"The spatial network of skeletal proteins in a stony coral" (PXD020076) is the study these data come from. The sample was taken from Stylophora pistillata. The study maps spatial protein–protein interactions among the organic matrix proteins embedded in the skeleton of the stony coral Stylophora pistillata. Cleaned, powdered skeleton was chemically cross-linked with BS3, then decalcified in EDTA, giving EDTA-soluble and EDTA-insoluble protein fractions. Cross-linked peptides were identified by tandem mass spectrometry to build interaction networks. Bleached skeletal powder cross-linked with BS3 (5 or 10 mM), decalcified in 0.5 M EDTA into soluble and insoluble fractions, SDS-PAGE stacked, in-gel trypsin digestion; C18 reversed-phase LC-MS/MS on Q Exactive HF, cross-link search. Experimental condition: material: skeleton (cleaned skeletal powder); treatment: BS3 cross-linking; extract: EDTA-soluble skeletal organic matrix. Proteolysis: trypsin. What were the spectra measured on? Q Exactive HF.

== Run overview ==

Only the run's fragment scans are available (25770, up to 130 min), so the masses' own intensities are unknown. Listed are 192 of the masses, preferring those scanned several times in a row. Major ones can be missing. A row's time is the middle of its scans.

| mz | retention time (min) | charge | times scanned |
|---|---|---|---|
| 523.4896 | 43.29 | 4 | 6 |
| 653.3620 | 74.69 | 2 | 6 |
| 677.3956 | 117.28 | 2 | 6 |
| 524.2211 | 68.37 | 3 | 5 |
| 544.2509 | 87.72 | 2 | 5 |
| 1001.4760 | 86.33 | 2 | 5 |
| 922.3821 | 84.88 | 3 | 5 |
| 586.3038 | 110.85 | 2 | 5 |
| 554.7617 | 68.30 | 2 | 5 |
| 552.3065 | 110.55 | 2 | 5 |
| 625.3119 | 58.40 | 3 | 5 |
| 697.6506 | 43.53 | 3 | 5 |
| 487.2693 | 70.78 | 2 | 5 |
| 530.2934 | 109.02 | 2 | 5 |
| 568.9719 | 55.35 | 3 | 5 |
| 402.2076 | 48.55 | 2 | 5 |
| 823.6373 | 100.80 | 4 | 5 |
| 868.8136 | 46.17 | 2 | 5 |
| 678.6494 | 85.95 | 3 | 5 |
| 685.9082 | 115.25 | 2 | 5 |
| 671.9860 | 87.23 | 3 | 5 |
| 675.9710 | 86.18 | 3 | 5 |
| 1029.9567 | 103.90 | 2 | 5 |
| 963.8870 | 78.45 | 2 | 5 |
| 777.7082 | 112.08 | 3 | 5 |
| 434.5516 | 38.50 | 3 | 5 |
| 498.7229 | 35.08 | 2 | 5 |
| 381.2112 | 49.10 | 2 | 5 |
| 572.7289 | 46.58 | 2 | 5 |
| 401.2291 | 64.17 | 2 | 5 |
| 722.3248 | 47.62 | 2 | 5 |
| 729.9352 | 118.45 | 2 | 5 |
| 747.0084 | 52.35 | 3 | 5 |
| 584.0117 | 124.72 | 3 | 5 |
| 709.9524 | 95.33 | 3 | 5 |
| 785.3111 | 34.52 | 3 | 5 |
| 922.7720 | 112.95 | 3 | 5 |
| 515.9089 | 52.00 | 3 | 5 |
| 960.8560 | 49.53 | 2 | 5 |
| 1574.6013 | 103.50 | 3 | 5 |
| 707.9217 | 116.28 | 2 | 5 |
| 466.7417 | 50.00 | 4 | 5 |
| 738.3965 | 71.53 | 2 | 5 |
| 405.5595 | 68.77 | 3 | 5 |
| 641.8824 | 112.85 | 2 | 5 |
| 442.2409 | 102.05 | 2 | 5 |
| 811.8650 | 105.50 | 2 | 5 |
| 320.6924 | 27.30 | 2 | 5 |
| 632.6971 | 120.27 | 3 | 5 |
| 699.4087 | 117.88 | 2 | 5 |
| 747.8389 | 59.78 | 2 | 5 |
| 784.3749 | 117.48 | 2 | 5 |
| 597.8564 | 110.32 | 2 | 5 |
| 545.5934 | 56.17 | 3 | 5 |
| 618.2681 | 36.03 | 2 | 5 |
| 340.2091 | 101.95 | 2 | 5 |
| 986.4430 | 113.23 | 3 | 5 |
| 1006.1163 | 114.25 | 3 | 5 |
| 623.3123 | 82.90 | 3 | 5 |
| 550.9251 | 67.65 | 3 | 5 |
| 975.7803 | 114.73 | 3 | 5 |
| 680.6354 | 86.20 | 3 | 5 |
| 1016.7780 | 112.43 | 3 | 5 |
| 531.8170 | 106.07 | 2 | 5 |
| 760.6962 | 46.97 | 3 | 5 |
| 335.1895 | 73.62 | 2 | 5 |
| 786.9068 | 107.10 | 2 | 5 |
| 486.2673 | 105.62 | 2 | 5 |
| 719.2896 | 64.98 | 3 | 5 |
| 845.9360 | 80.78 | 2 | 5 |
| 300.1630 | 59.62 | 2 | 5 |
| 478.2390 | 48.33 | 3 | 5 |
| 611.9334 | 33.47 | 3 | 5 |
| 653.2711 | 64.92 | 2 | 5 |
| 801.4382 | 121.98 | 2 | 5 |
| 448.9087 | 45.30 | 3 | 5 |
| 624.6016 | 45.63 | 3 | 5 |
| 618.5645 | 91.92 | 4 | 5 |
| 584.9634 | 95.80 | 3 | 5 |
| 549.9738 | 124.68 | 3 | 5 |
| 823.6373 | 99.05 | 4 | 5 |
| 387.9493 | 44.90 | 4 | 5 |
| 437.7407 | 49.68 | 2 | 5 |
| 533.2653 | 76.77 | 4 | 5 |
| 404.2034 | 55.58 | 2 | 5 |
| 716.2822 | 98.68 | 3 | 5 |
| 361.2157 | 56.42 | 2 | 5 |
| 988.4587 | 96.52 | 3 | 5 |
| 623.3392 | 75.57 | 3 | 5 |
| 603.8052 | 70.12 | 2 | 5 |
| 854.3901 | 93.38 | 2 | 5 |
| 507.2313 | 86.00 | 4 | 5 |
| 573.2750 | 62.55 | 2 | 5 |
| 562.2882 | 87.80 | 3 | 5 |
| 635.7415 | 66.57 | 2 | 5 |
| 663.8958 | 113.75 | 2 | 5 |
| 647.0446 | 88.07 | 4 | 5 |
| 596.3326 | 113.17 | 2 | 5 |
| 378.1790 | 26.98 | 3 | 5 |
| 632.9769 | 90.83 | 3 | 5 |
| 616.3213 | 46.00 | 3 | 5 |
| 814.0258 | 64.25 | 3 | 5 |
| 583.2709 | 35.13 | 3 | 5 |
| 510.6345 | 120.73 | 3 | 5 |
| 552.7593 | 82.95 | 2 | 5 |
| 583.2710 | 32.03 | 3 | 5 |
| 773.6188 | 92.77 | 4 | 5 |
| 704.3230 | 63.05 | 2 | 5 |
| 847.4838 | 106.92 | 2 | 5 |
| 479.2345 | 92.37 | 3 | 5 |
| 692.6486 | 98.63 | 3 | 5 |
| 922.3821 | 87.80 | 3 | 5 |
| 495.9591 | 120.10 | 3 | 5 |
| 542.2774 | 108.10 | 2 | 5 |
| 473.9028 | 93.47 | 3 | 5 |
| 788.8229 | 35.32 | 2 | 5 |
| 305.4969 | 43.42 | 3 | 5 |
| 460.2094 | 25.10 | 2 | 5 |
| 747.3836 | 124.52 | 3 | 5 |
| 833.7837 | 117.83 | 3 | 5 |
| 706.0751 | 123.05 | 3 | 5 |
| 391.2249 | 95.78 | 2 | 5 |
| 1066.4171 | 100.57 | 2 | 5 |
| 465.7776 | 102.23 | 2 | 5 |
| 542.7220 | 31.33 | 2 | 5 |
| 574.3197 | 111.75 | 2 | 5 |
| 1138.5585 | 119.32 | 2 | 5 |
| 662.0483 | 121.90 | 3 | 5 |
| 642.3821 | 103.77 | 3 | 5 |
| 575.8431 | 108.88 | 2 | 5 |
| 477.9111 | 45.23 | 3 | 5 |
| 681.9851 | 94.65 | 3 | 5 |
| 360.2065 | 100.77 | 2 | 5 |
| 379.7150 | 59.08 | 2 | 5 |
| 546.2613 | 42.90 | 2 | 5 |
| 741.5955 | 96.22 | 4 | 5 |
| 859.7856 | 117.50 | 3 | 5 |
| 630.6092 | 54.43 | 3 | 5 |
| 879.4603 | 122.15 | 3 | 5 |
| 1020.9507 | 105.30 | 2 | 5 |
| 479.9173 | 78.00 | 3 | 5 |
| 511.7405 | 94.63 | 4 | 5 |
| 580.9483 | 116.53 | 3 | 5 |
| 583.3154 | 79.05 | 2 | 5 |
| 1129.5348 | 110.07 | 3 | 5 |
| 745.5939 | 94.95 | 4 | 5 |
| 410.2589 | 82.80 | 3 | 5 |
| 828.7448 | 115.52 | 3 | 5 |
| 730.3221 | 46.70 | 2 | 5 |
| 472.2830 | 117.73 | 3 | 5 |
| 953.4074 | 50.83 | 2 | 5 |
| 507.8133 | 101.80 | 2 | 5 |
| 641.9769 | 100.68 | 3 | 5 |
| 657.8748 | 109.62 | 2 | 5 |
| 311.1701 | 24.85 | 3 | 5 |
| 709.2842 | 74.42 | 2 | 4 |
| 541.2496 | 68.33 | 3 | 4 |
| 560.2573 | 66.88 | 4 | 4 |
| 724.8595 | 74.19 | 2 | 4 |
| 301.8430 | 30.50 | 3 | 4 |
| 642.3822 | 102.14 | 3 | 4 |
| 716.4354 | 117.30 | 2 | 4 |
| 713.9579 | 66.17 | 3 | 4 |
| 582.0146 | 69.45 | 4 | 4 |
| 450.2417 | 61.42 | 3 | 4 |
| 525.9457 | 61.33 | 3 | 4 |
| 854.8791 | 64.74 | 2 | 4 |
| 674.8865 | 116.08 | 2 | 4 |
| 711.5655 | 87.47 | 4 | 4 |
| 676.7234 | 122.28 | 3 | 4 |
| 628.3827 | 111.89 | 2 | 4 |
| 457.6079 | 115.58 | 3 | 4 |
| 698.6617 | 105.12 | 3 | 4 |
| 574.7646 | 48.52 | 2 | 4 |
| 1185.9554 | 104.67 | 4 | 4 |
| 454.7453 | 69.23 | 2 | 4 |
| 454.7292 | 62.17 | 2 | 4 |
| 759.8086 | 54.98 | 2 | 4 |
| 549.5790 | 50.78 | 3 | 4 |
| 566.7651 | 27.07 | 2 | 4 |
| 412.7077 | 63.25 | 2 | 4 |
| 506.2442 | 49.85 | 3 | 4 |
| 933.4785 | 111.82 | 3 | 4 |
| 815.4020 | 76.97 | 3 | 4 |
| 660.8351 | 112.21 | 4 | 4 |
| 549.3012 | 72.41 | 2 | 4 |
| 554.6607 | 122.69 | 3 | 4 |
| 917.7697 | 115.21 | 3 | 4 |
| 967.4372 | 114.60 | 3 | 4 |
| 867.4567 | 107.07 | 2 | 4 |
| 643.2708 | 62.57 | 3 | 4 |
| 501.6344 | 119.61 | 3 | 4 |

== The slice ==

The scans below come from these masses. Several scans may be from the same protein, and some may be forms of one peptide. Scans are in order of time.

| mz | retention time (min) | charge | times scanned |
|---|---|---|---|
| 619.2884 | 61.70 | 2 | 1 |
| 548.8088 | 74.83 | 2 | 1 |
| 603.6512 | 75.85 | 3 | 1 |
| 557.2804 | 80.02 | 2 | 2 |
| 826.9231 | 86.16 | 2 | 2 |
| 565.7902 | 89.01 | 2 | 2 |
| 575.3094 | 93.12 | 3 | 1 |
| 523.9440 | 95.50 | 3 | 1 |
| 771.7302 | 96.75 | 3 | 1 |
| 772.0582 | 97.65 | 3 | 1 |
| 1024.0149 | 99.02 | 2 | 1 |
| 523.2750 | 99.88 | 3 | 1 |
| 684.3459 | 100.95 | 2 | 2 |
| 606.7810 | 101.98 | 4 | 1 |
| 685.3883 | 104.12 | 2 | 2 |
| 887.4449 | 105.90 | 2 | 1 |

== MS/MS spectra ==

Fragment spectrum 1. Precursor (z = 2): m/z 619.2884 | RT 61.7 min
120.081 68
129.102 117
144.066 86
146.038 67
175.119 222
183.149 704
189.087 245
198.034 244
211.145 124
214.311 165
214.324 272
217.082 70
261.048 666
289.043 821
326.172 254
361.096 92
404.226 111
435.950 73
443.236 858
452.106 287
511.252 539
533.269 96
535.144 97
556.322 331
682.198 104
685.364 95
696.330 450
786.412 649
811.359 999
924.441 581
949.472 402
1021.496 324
Fragment matches:
| m/z | ion |
|---|---|
| 175.119 | y1 |
| 404.226 | y3 |
| 533.269 | y4 |
| 696.330 | y5 |
| 811.359 | y6 |
| 924.441 | y7 |
| 1021.496 | y8 |
| 511.252 | y8++ |
| 217.082 | b2 |
| 189.087 | a2 |
| 326.172 | int(PLD) |
Proposed peptide: DTPLDYETQR
Est. probability: 99%
Protein: a variant or close relative of Protocadherin Fat 4 (FAT4, A0A2B4T2G2)

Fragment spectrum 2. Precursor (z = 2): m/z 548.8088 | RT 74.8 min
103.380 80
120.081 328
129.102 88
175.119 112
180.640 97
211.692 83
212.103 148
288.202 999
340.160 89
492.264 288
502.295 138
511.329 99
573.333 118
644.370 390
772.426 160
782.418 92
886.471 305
Fragment matches:
| m/z | ion |
|---|---|
| 175.119 | y1 |
| 288.202 | y2 |
| 502.295 | y4 |
| 573.333 | y5 |
| 644.370 | y6 |
| 772.426 | y7 |
| 886.471 | y8 |
| 492.264 | y9++ |
| 212.103 | int(PN) |
| 340.160 | int(PNQ) |
Proposed peptide: LPNQAAVDLR
Est. probability: 99%
Protein: a variant or close relative of Protocadherin Fat 4 (FAT4, A0A2B4T2G2)

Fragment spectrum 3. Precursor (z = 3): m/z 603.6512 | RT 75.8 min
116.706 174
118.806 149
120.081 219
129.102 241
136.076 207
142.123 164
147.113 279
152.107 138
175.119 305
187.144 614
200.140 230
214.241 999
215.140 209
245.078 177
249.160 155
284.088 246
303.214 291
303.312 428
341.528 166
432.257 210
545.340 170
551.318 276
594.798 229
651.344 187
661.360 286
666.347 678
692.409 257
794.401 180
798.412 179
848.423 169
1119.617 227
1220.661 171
Fragment matches:
| m/z | ion |
|---|---|
| 175.119 | y1 |
| 303.214 | y2 |
| 432.257 | y3 |
| 545.340 | y4 |
| 692.409 | y5 |
| 1119.617 | y9 |
| 1220.661 | y10 |
| 661.360 | y11++ |
| 848.423 | y15++ |
| 215.140 | b2 |
| 187.144 | a2 |
| 120.081 | imm F |
Proposed peptide: ITGTN(deam)TTGQEIFIEKR
Est. probability: 90%
Protein: Bis(5'-adenosyl)-triphosphatase enpp4 (enpp4, A0A2B4RFR5)

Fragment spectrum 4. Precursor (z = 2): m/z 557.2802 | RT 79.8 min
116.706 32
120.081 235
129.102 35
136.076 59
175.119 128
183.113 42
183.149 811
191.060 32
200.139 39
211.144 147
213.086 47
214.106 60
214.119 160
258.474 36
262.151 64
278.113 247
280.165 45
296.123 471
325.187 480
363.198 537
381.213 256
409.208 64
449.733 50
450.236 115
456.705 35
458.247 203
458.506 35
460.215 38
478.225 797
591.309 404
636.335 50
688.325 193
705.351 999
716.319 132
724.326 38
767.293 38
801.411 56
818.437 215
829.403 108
Fragment matches:
| m/z | ion |
|---|---|
| 175.119 | y1 |
| 262.151 | y2 |
| 363.198 | y3 |
| 478.225 | y4 |
| 591.309 | y5 |
| 705.351 | y6 |
| 818.437 | y7 |
| 458.247 | y8++ |
| 296.123 | b3 |
| 409.208 | b4 |
| 636.335 | b6 |
| 460.215 | y4-H2O |
| 688.325 | y6-NH3 |
| 801.411 | y7-NH3 |
| 449.733 | y8-NH3++ |
| 278.113 | b3-H2O |
| 381.213 | a4 |
| 183.149 | int(PI-CO) |
| 211.144 | int(PI) |
| 325.187 | int(PIN) |
Proposed peptide: (pyro)-QSPINIDTSR
Est. probability: 99%
Protein: Alpha carbonic anhydrase 16 (CA16, A0A1B0Y5I0)

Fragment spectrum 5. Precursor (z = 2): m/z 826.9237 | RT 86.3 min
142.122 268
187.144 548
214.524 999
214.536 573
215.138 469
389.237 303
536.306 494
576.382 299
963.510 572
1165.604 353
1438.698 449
Against scan 3, this peptide measures about 156.10 Da lighter. Shared peaks include scan 3's b2. Moved by the same mass: scan 3's y4 to 389.237 (y3 here), y5 to 536.306 (y4 here), y9 to 963.510 (y8 here).
Fragment matches:
| m/z | ion |
|---|---|
| 389.237 | y3 |
| 536.306 | y4 |
| 963.510 | y8 |
| 1165.604 | y10 |
| 1438.698 | y13 |
| 215.138 | b2 |
| 187.144 | a2 |
Proposed peptide: ITGTN(deam)TTGQEIFIEK
Est. probability: 90%
Protein: Bis(5'-adenosyl)-triphosphatase enpp4 (enpp4, A0A2B4RFR5)

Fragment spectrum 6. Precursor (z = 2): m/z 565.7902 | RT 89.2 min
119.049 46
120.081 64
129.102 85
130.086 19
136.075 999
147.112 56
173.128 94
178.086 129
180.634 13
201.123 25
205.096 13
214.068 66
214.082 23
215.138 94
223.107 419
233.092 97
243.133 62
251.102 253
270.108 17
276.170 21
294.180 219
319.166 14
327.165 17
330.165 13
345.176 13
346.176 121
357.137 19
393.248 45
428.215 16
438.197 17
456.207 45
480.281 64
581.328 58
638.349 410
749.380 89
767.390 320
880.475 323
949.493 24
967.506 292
Fragment matches:
| m/z | ion |
|---|---|
| 147.112 | y1 |
| 294.180 | y2 |
| 393.248 | y3 |
| 480.281 | y4 |
| 581.328 | y5 |
| 638.349 | y6 |
| 767.390 | y7 |
| 880.475 | y8 |
| 967.506 | y9 |
| 251.102 | b2 |
| 129.102 | y1-H2O |
| 130.086 | y1-NH3 |
| 276.170 | y2-H2O |
| 749.380 | y7-H2O |
| 949.493 | y9-H2O |
| 233.092 | b2-H2O |
| 346.176 | b3-H2O |
| 223.107 | a2 |
| 173.128 | int(SL-CO) |
| 201.123 | int(SL) |
| 215.138 | int(LE-CO) |
| 243.133 | int(LE) |
| 330.165 | int(SLE) |
| 345.176 | int(GTSV) |
| 120.081 | imm F |
| 136.075 | imm Y |
Proposed peptide: YSLEGTSVFK
Est. probability: 99%
Protein: a variant or close relative of Protocadherin Fat 4 (FAT4, A0A2B4T2G2)

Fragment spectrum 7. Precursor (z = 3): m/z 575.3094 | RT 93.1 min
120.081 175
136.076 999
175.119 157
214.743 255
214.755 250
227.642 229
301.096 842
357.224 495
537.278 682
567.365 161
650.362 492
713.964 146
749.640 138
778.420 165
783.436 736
Fragment matches:
| m/z | ion |
|---|---|
| 175.119 | y1 |
| 537.278 | y4 |
| 650.362 | y5 |
| 778.420 | y6 |
| 357.224 | b3 |
| 227.642 | b4++ |
| 567.365 | b5 |
| 783.436 | b7 |
| 120.081 | imm F |
| 136.076 | imm Y |
Proposed peptide: RTVPITDYQLSQFR
Est. probability: 99%
Protein: Alpha carbonic anhydrase 16 (CA16, A0A1B0Y5I0)

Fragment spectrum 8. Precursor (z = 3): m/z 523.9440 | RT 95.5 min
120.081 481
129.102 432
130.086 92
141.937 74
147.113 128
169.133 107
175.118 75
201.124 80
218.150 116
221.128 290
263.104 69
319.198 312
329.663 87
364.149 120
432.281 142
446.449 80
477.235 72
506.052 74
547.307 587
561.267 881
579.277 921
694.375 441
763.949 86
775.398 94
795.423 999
Fragment matches:
| m/z | ion |
|---|---|
| 147.113 | y1 |
| 218.150 | y2 |
| 319.198 | y3 |
| 432.281 | y4 |
| 547.307 | y5 |
| 694.375 | y6 |
| 795.423 | y7 |
| 579.277 | b5 |
| 775.398 | b7 |
| 129.102 | y1-H2O |
| 130.086 | y1-NH3 |
| 201.124 | y2-NH3 |
| 561.267 | b5-H2O |
| 329.663 | b6-H2O++ |
| 263.104 | int(FD) |
| 364.149 | int(EFS) |
| 477.235 | int(TFDL) |
| 120.081 | imm F |
Proposed peptide: KEFSSPVTFDLTAK
Est. probability: 99%
Protein: a variant or close relative of Protocadherin Fat 4 (FAT4, A0A2B4T2G2)

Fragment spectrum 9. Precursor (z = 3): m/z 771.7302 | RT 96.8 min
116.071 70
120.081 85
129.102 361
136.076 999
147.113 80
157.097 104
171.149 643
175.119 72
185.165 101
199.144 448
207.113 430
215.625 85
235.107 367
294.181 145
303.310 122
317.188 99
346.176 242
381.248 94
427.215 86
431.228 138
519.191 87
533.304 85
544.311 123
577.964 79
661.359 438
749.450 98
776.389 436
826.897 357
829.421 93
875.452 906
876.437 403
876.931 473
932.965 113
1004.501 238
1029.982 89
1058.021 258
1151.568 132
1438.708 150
Fragment matches:
| m/z | ion |
|---|---|
| 175.119 | y1 |
| 533.304 | y5 |
| 661.359 | y7 |
| 776.389 | y8 |
| 875.452 | y9 |
| 1004.501 | y10 |
| 1151.568 | y11 |
| 876.437 | y17++ |
| 932.965 | y18++ |
| 1058.021 | y20++ |
| 199.144 | b2 |
| 1438.708 | b13 |
| 431.228 | b4-H2O |
| 544.311 | b5-H2O |
| 171.149 | a2 |
| 129.102 | int(VG-CO) |
| 157.097 | int(VG) |
| 120.081 | imm F |
| 136.076 | imm Y |
| 876.931 | y17++ M+1 |
Proposed peptide: VVYSLVGSNDKFEVDGATGSIR
Est. probability: 90%
Protein: a variant or close relative of Protocadherin Fat 4 (FAT4, A0A2B4T2G2)

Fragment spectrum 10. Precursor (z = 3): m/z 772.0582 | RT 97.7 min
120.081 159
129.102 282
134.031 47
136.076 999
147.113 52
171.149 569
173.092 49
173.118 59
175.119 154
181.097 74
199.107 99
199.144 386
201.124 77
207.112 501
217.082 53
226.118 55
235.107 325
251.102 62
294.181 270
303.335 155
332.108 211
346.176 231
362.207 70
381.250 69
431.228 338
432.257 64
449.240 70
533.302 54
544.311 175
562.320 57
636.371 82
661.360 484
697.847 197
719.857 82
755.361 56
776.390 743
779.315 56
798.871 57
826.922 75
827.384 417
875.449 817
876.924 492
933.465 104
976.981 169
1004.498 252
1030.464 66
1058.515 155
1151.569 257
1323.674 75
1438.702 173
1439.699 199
Against scan 9, the neutral mass is about 0.98 Da heavier. Shared peaks include that scan's b2, y1, y5, y7, y8, y9, y10 and y11. Moved by the same mass, divided by the ion's charge: that scan's b13 to 1439.699, y17++ to 876.924, y18++ to 933.465, y20++ to 1058.515.
Fragment matches:
| m/z | ion |
|---|---|
| 175.119 | y1 |
| 432.257 | y4 |
| 533.302 | y5 |
| 661.360 | y7 |
| 776.390 | y8 |
| 875.449 | y9 |
| 1004.498 | y10 |
| 1151.569 | y11 |
| 697.847 | y13++ |
| 755.361 | y14++ |
| 798.871 | y15++ |
| 827.384 | y16++ |
| 876.924 | y17++ |
| 933.465 | y18++ |
| 976.981 | y19++ |
| 1058.515 | y20++ |
| 199.144 | b2 |
| 362.207 | b3 |
| 449.240 | b4 |
| 562.320 | b5 |
| 1439.699 | b13 |
| 431.228 | b4-H2O |
| 544.311 | b5-H2O |
| 171.149 | a2 |
| 173.092 | int(AT) |
| 201.124 | int(SL) |
| 251.102 | int(YS) |
| 120.081 | imm F |
| 136.076 | imm Y |
Proposed peptide: VVYSLVGSN(deam)DKFEVDGATGSIR
Est. probability: 99%
Protein: a variant or close relative of Protocadherin Fat 4 (FAT4, A0A2B4T2G2)

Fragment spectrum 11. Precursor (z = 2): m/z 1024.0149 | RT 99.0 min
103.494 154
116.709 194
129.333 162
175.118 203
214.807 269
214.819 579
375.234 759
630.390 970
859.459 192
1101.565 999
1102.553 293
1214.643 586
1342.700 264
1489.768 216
Fragment matches:
| m/z | ion |
|---|---|
| 175.118 | y1 |
| 375.234 | y3 |
| 630.390 | y6 |
| 859.459 | y8 |
| 1101.565 | y10 |
| 1214.643 | y11 |
| 1342.700 | y12 |
| 1489.768 | y13 |
Proposed peptide: LSGDNAFQINQNN(deam)GVVSLR
Est. probability: 90%
Protein: Protocadherin Fat 4 (FAT4, A0A2B4T2G2)

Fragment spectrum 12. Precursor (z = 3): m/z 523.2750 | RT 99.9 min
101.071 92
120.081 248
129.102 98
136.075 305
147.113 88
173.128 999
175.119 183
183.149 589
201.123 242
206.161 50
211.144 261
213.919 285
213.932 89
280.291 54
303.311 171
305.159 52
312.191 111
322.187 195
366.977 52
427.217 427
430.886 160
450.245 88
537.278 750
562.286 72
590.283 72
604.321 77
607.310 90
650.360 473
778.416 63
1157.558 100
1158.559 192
Relative to scan 7, this peptide measures about 156.10 Da lighter. Shared peaks include scan 7's y1, y4, y5 and y6. Shifted by that mass: scan 7's b3 to 201.123 (b2 here).
Fragment matches:
| m/z | ion |
|---|---|
| 175.119 | y1 |
| 322.187 | y2 |
| 450.245 | y3 |
| 537.278 | y4 |
| 650.360 | y5 |
| 778.416 | y6 |
| 1157.558 | y9 |
| 201.123 | b2 |
| 305.159 | y2-NH3 |
| 173.128 | a2 |
| 183.149 | int(PI-CO) |
| 211.144 | int(PI) |
| 312.191 | int(PIT) |
| 427.217 | int(PITD) |
| 590.283 | int(PITDY) |
| 101.071 | imm Q |
| 120.081 | imm F |
| 136.075 | imm Y |
Proposed peptide: TVPITDYQLSQFR
Est. probability: 99%
Protein: Alpha carbonic anhydrase 16 (CA16, A0A1B0Y5I0)

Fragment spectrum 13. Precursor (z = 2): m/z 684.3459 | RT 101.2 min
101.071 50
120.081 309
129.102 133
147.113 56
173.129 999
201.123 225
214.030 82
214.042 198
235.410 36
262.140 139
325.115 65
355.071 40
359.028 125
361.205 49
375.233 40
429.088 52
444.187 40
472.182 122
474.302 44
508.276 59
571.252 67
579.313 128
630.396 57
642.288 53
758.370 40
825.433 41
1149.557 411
Fragment matches: no assignments
Proposed peptide: none found

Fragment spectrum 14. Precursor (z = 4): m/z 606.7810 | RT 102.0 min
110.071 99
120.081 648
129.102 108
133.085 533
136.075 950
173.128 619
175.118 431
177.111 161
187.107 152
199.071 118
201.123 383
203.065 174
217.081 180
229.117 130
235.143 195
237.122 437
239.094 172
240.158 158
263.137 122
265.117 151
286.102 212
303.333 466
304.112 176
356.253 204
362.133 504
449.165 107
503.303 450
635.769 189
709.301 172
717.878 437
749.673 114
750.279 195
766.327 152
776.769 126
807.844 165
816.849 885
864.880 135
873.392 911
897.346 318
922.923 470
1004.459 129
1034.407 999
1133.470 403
Fragment matches:
| m/z | ion |
|---|---|
| 175.118 | y1 |
| 750.279 | y6 |
| 897.346 | y7 |
| 1034.407 | y8 |
| 1133.470 | y9 |
| 635.769 | y10++ |
| 709.301 | y11++ |
| 766.327 | y12++ |
| 816.849 | y13++ |
| 873.392 | y14++ |
| 922.923 | y15++ |
| 1004.459 | y16++ |
| 201.123 | b2 |
| 807.844 | y13-H2O++ |
| 864.880 | y14-NH3++ |
| 173.128 | a2 |
| 199.071 | int(DT-H2O) |
| 203.065 | int(SD) |
| 217.081 | int(DT) |
| 235.143 | int(YV-CO) |
| 237.122 | int(TY-CO) |
| 263.137 | int(YV) |
| 265.117 | int(TY) |
| 286.102 | int(SDT-H2O) |
| 304.112 | int(SDT) |
| 110.071 | imm H |
| 120.081 | imm F |
| 136.075 | imm Y |
Proposed peptide: LSDTYVLTNFHVHFGC(cam)ENDR
Est. probability: 99%
Protein: Alpha carbonic anhydrase 16 (CA16, A0A1B0Y5I0)

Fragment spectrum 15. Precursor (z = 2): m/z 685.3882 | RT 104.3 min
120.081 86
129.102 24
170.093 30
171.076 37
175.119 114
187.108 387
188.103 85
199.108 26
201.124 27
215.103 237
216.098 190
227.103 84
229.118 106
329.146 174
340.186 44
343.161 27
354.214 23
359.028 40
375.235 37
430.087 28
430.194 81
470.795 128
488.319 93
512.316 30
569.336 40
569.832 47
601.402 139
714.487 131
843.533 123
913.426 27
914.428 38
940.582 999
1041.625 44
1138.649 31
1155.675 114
Fragment matches:
| m/z | ion |
|---|---|
| 175.119 | y1 |
| 375.235 | y3 |
| 488.319 | y4 |
| 601.402 | y5 |
| 714.487 | y6 |
| 843.533 | y7 |
| 940.582 | y8 |
| 470.795 | y8++ |
| 1041.625 | y9 |
| 1155.675 | y10 |
| 215.103 | b2 |
| 329.146 | b3 |
| 430.194 | b4 |
| 512.316 | y9-H2O++ |
| 1138.649 | y10-NH3 |
| 569.336 | y10-H2O++ |
| 569.832 | y10-NH3++ |
| 187.108 | a2 |
| 188.103 | int(NT-CO) |
| 199.108 | int(TP) |
| 201.124 | int(TV) |
| 216.098 | int(NT) |
| 227.103 | int(PE) |
| 340.186 | int(PEI) |
Proposed peptide: DVNTPEIILTVR
Est. probability: 99%
Protein: Protocadherin Fat 4 (FAT4, A0A2B4T2G2)

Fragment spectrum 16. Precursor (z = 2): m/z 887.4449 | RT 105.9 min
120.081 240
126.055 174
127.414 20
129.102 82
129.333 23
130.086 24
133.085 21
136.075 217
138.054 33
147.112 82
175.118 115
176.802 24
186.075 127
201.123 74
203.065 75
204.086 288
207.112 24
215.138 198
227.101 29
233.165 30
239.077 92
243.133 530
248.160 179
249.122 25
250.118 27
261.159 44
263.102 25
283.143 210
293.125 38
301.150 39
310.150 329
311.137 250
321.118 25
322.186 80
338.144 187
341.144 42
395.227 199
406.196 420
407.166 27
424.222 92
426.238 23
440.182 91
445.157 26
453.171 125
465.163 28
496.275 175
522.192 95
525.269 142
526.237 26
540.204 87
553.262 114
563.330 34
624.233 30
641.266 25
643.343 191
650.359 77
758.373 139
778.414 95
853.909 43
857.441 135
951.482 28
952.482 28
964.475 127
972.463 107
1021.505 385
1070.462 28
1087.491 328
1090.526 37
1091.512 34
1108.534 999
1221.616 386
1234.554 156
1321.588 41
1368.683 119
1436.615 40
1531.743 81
Fragment matches:
| m/z | ion |
|---|---|
| 175.118 | y1 |
| 322.186 | y2 |
| 563.330 | y4 |
| 650.359 | y5 |
| 778.414 | y6 |
| 964.475 | y8 |
| 1021.505 | y9 |
| 1108.534 | y10 |
| 1221.616 | y11 |
| 1368.683 | y12 |
| 1531.743 | y13 |
| 243.133 | b2 |
| 406.196 | b3 |
| 553.262 | b4 |
| 1090.526 | y10-H2O |
| 1091.512 | y10-NH3 |
| 1321.588 | b12-H2O |
| 215.138 | a2 |
| 525.269 | a4 |
| 201.123 | int(IS) |
| 233.165 | int(FI-CO) |
| 261.159 | int(FI) |
| 283.143 | int(YF-CO) |
| 311.137 | int(YF) |
| 424.222 | int(YFI) |
| 440.182 | int(EYF) |
| 120.081 | imm F |
| 136.075 | imm Y |
Proposed peptide: LEYFISGGEQSQLFR
Est. probability: 99%
Protein: a variant or close relative of Protocadherin Fat 4 (FAT4, A0A2B4T2G2)

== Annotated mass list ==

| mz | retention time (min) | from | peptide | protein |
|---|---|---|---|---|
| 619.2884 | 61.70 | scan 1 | DTPLDYETQR | a variant or close relative of FAT4 |
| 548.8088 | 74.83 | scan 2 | LPNQAAVDLR | a variant or close relative of FAT4 |
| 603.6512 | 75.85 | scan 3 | ITGTN(deam)TTGQEIFIEKR | enpp4 |
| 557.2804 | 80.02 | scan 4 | (pyro)-QSPINIDTSR | CA16 |
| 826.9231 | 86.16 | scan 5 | ITGTN(deam)TTGQEIFIEK | enpp4 |
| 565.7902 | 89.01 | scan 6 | YSLEGTSVFK | a variant or close relative of FAT4 |
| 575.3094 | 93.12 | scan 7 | RTVPITDYQLSQFR | CA16 |
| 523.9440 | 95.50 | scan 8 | KEFSSPVTFDLTAK | a variant or close relative of FAT4 |
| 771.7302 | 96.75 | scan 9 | VVYSLVGSNDKFEVDGATGSIR | a variant or close relative of FAT4 |
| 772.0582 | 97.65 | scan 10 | VVYSLVGSN(deam)DKFEVDGATGSIR | a variant or close relative of FAT4 |
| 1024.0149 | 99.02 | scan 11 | LSGDNAFQINQNN(deam)GVVSLR | FAT4 |
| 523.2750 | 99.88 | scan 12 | TVPITDYQLSQFR | CA16 |
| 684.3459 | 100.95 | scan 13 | unknown | - |
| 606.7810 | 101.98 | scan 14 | LSDTYVLTNFHVHFGC(cam)ENDR | CA16 |
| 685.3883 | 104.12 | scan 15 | DVNTPEIILTVR | FAT4 |
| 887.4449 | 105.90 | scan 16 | LEYFISGGEQSQLFR | a variant or close relative of FAT4 |

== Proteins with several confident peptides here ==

- Scans 1, 2, 6, 8, 9, 10, 11, 15 and 16: 8 peptides of Protocadherin Fat 4 (FAT4, A0A2B4T2G2) or of its close relatives.
- Scans 3 and 5: 2 peptides of Bis(5'-adenosyl)-triphosphatase enpp4 (enpp4, A0A2B4RFR5). These scans cover residues 219-234 of its 540 residues.
- Scans 4, 7, 12 and 14: 4 peptides of Alpha carbonic anhydrase 16 (CA16, A0A1B0Y5I0). These scans cover residues 55-64, 113-132 and 244-257 of its 290 residues.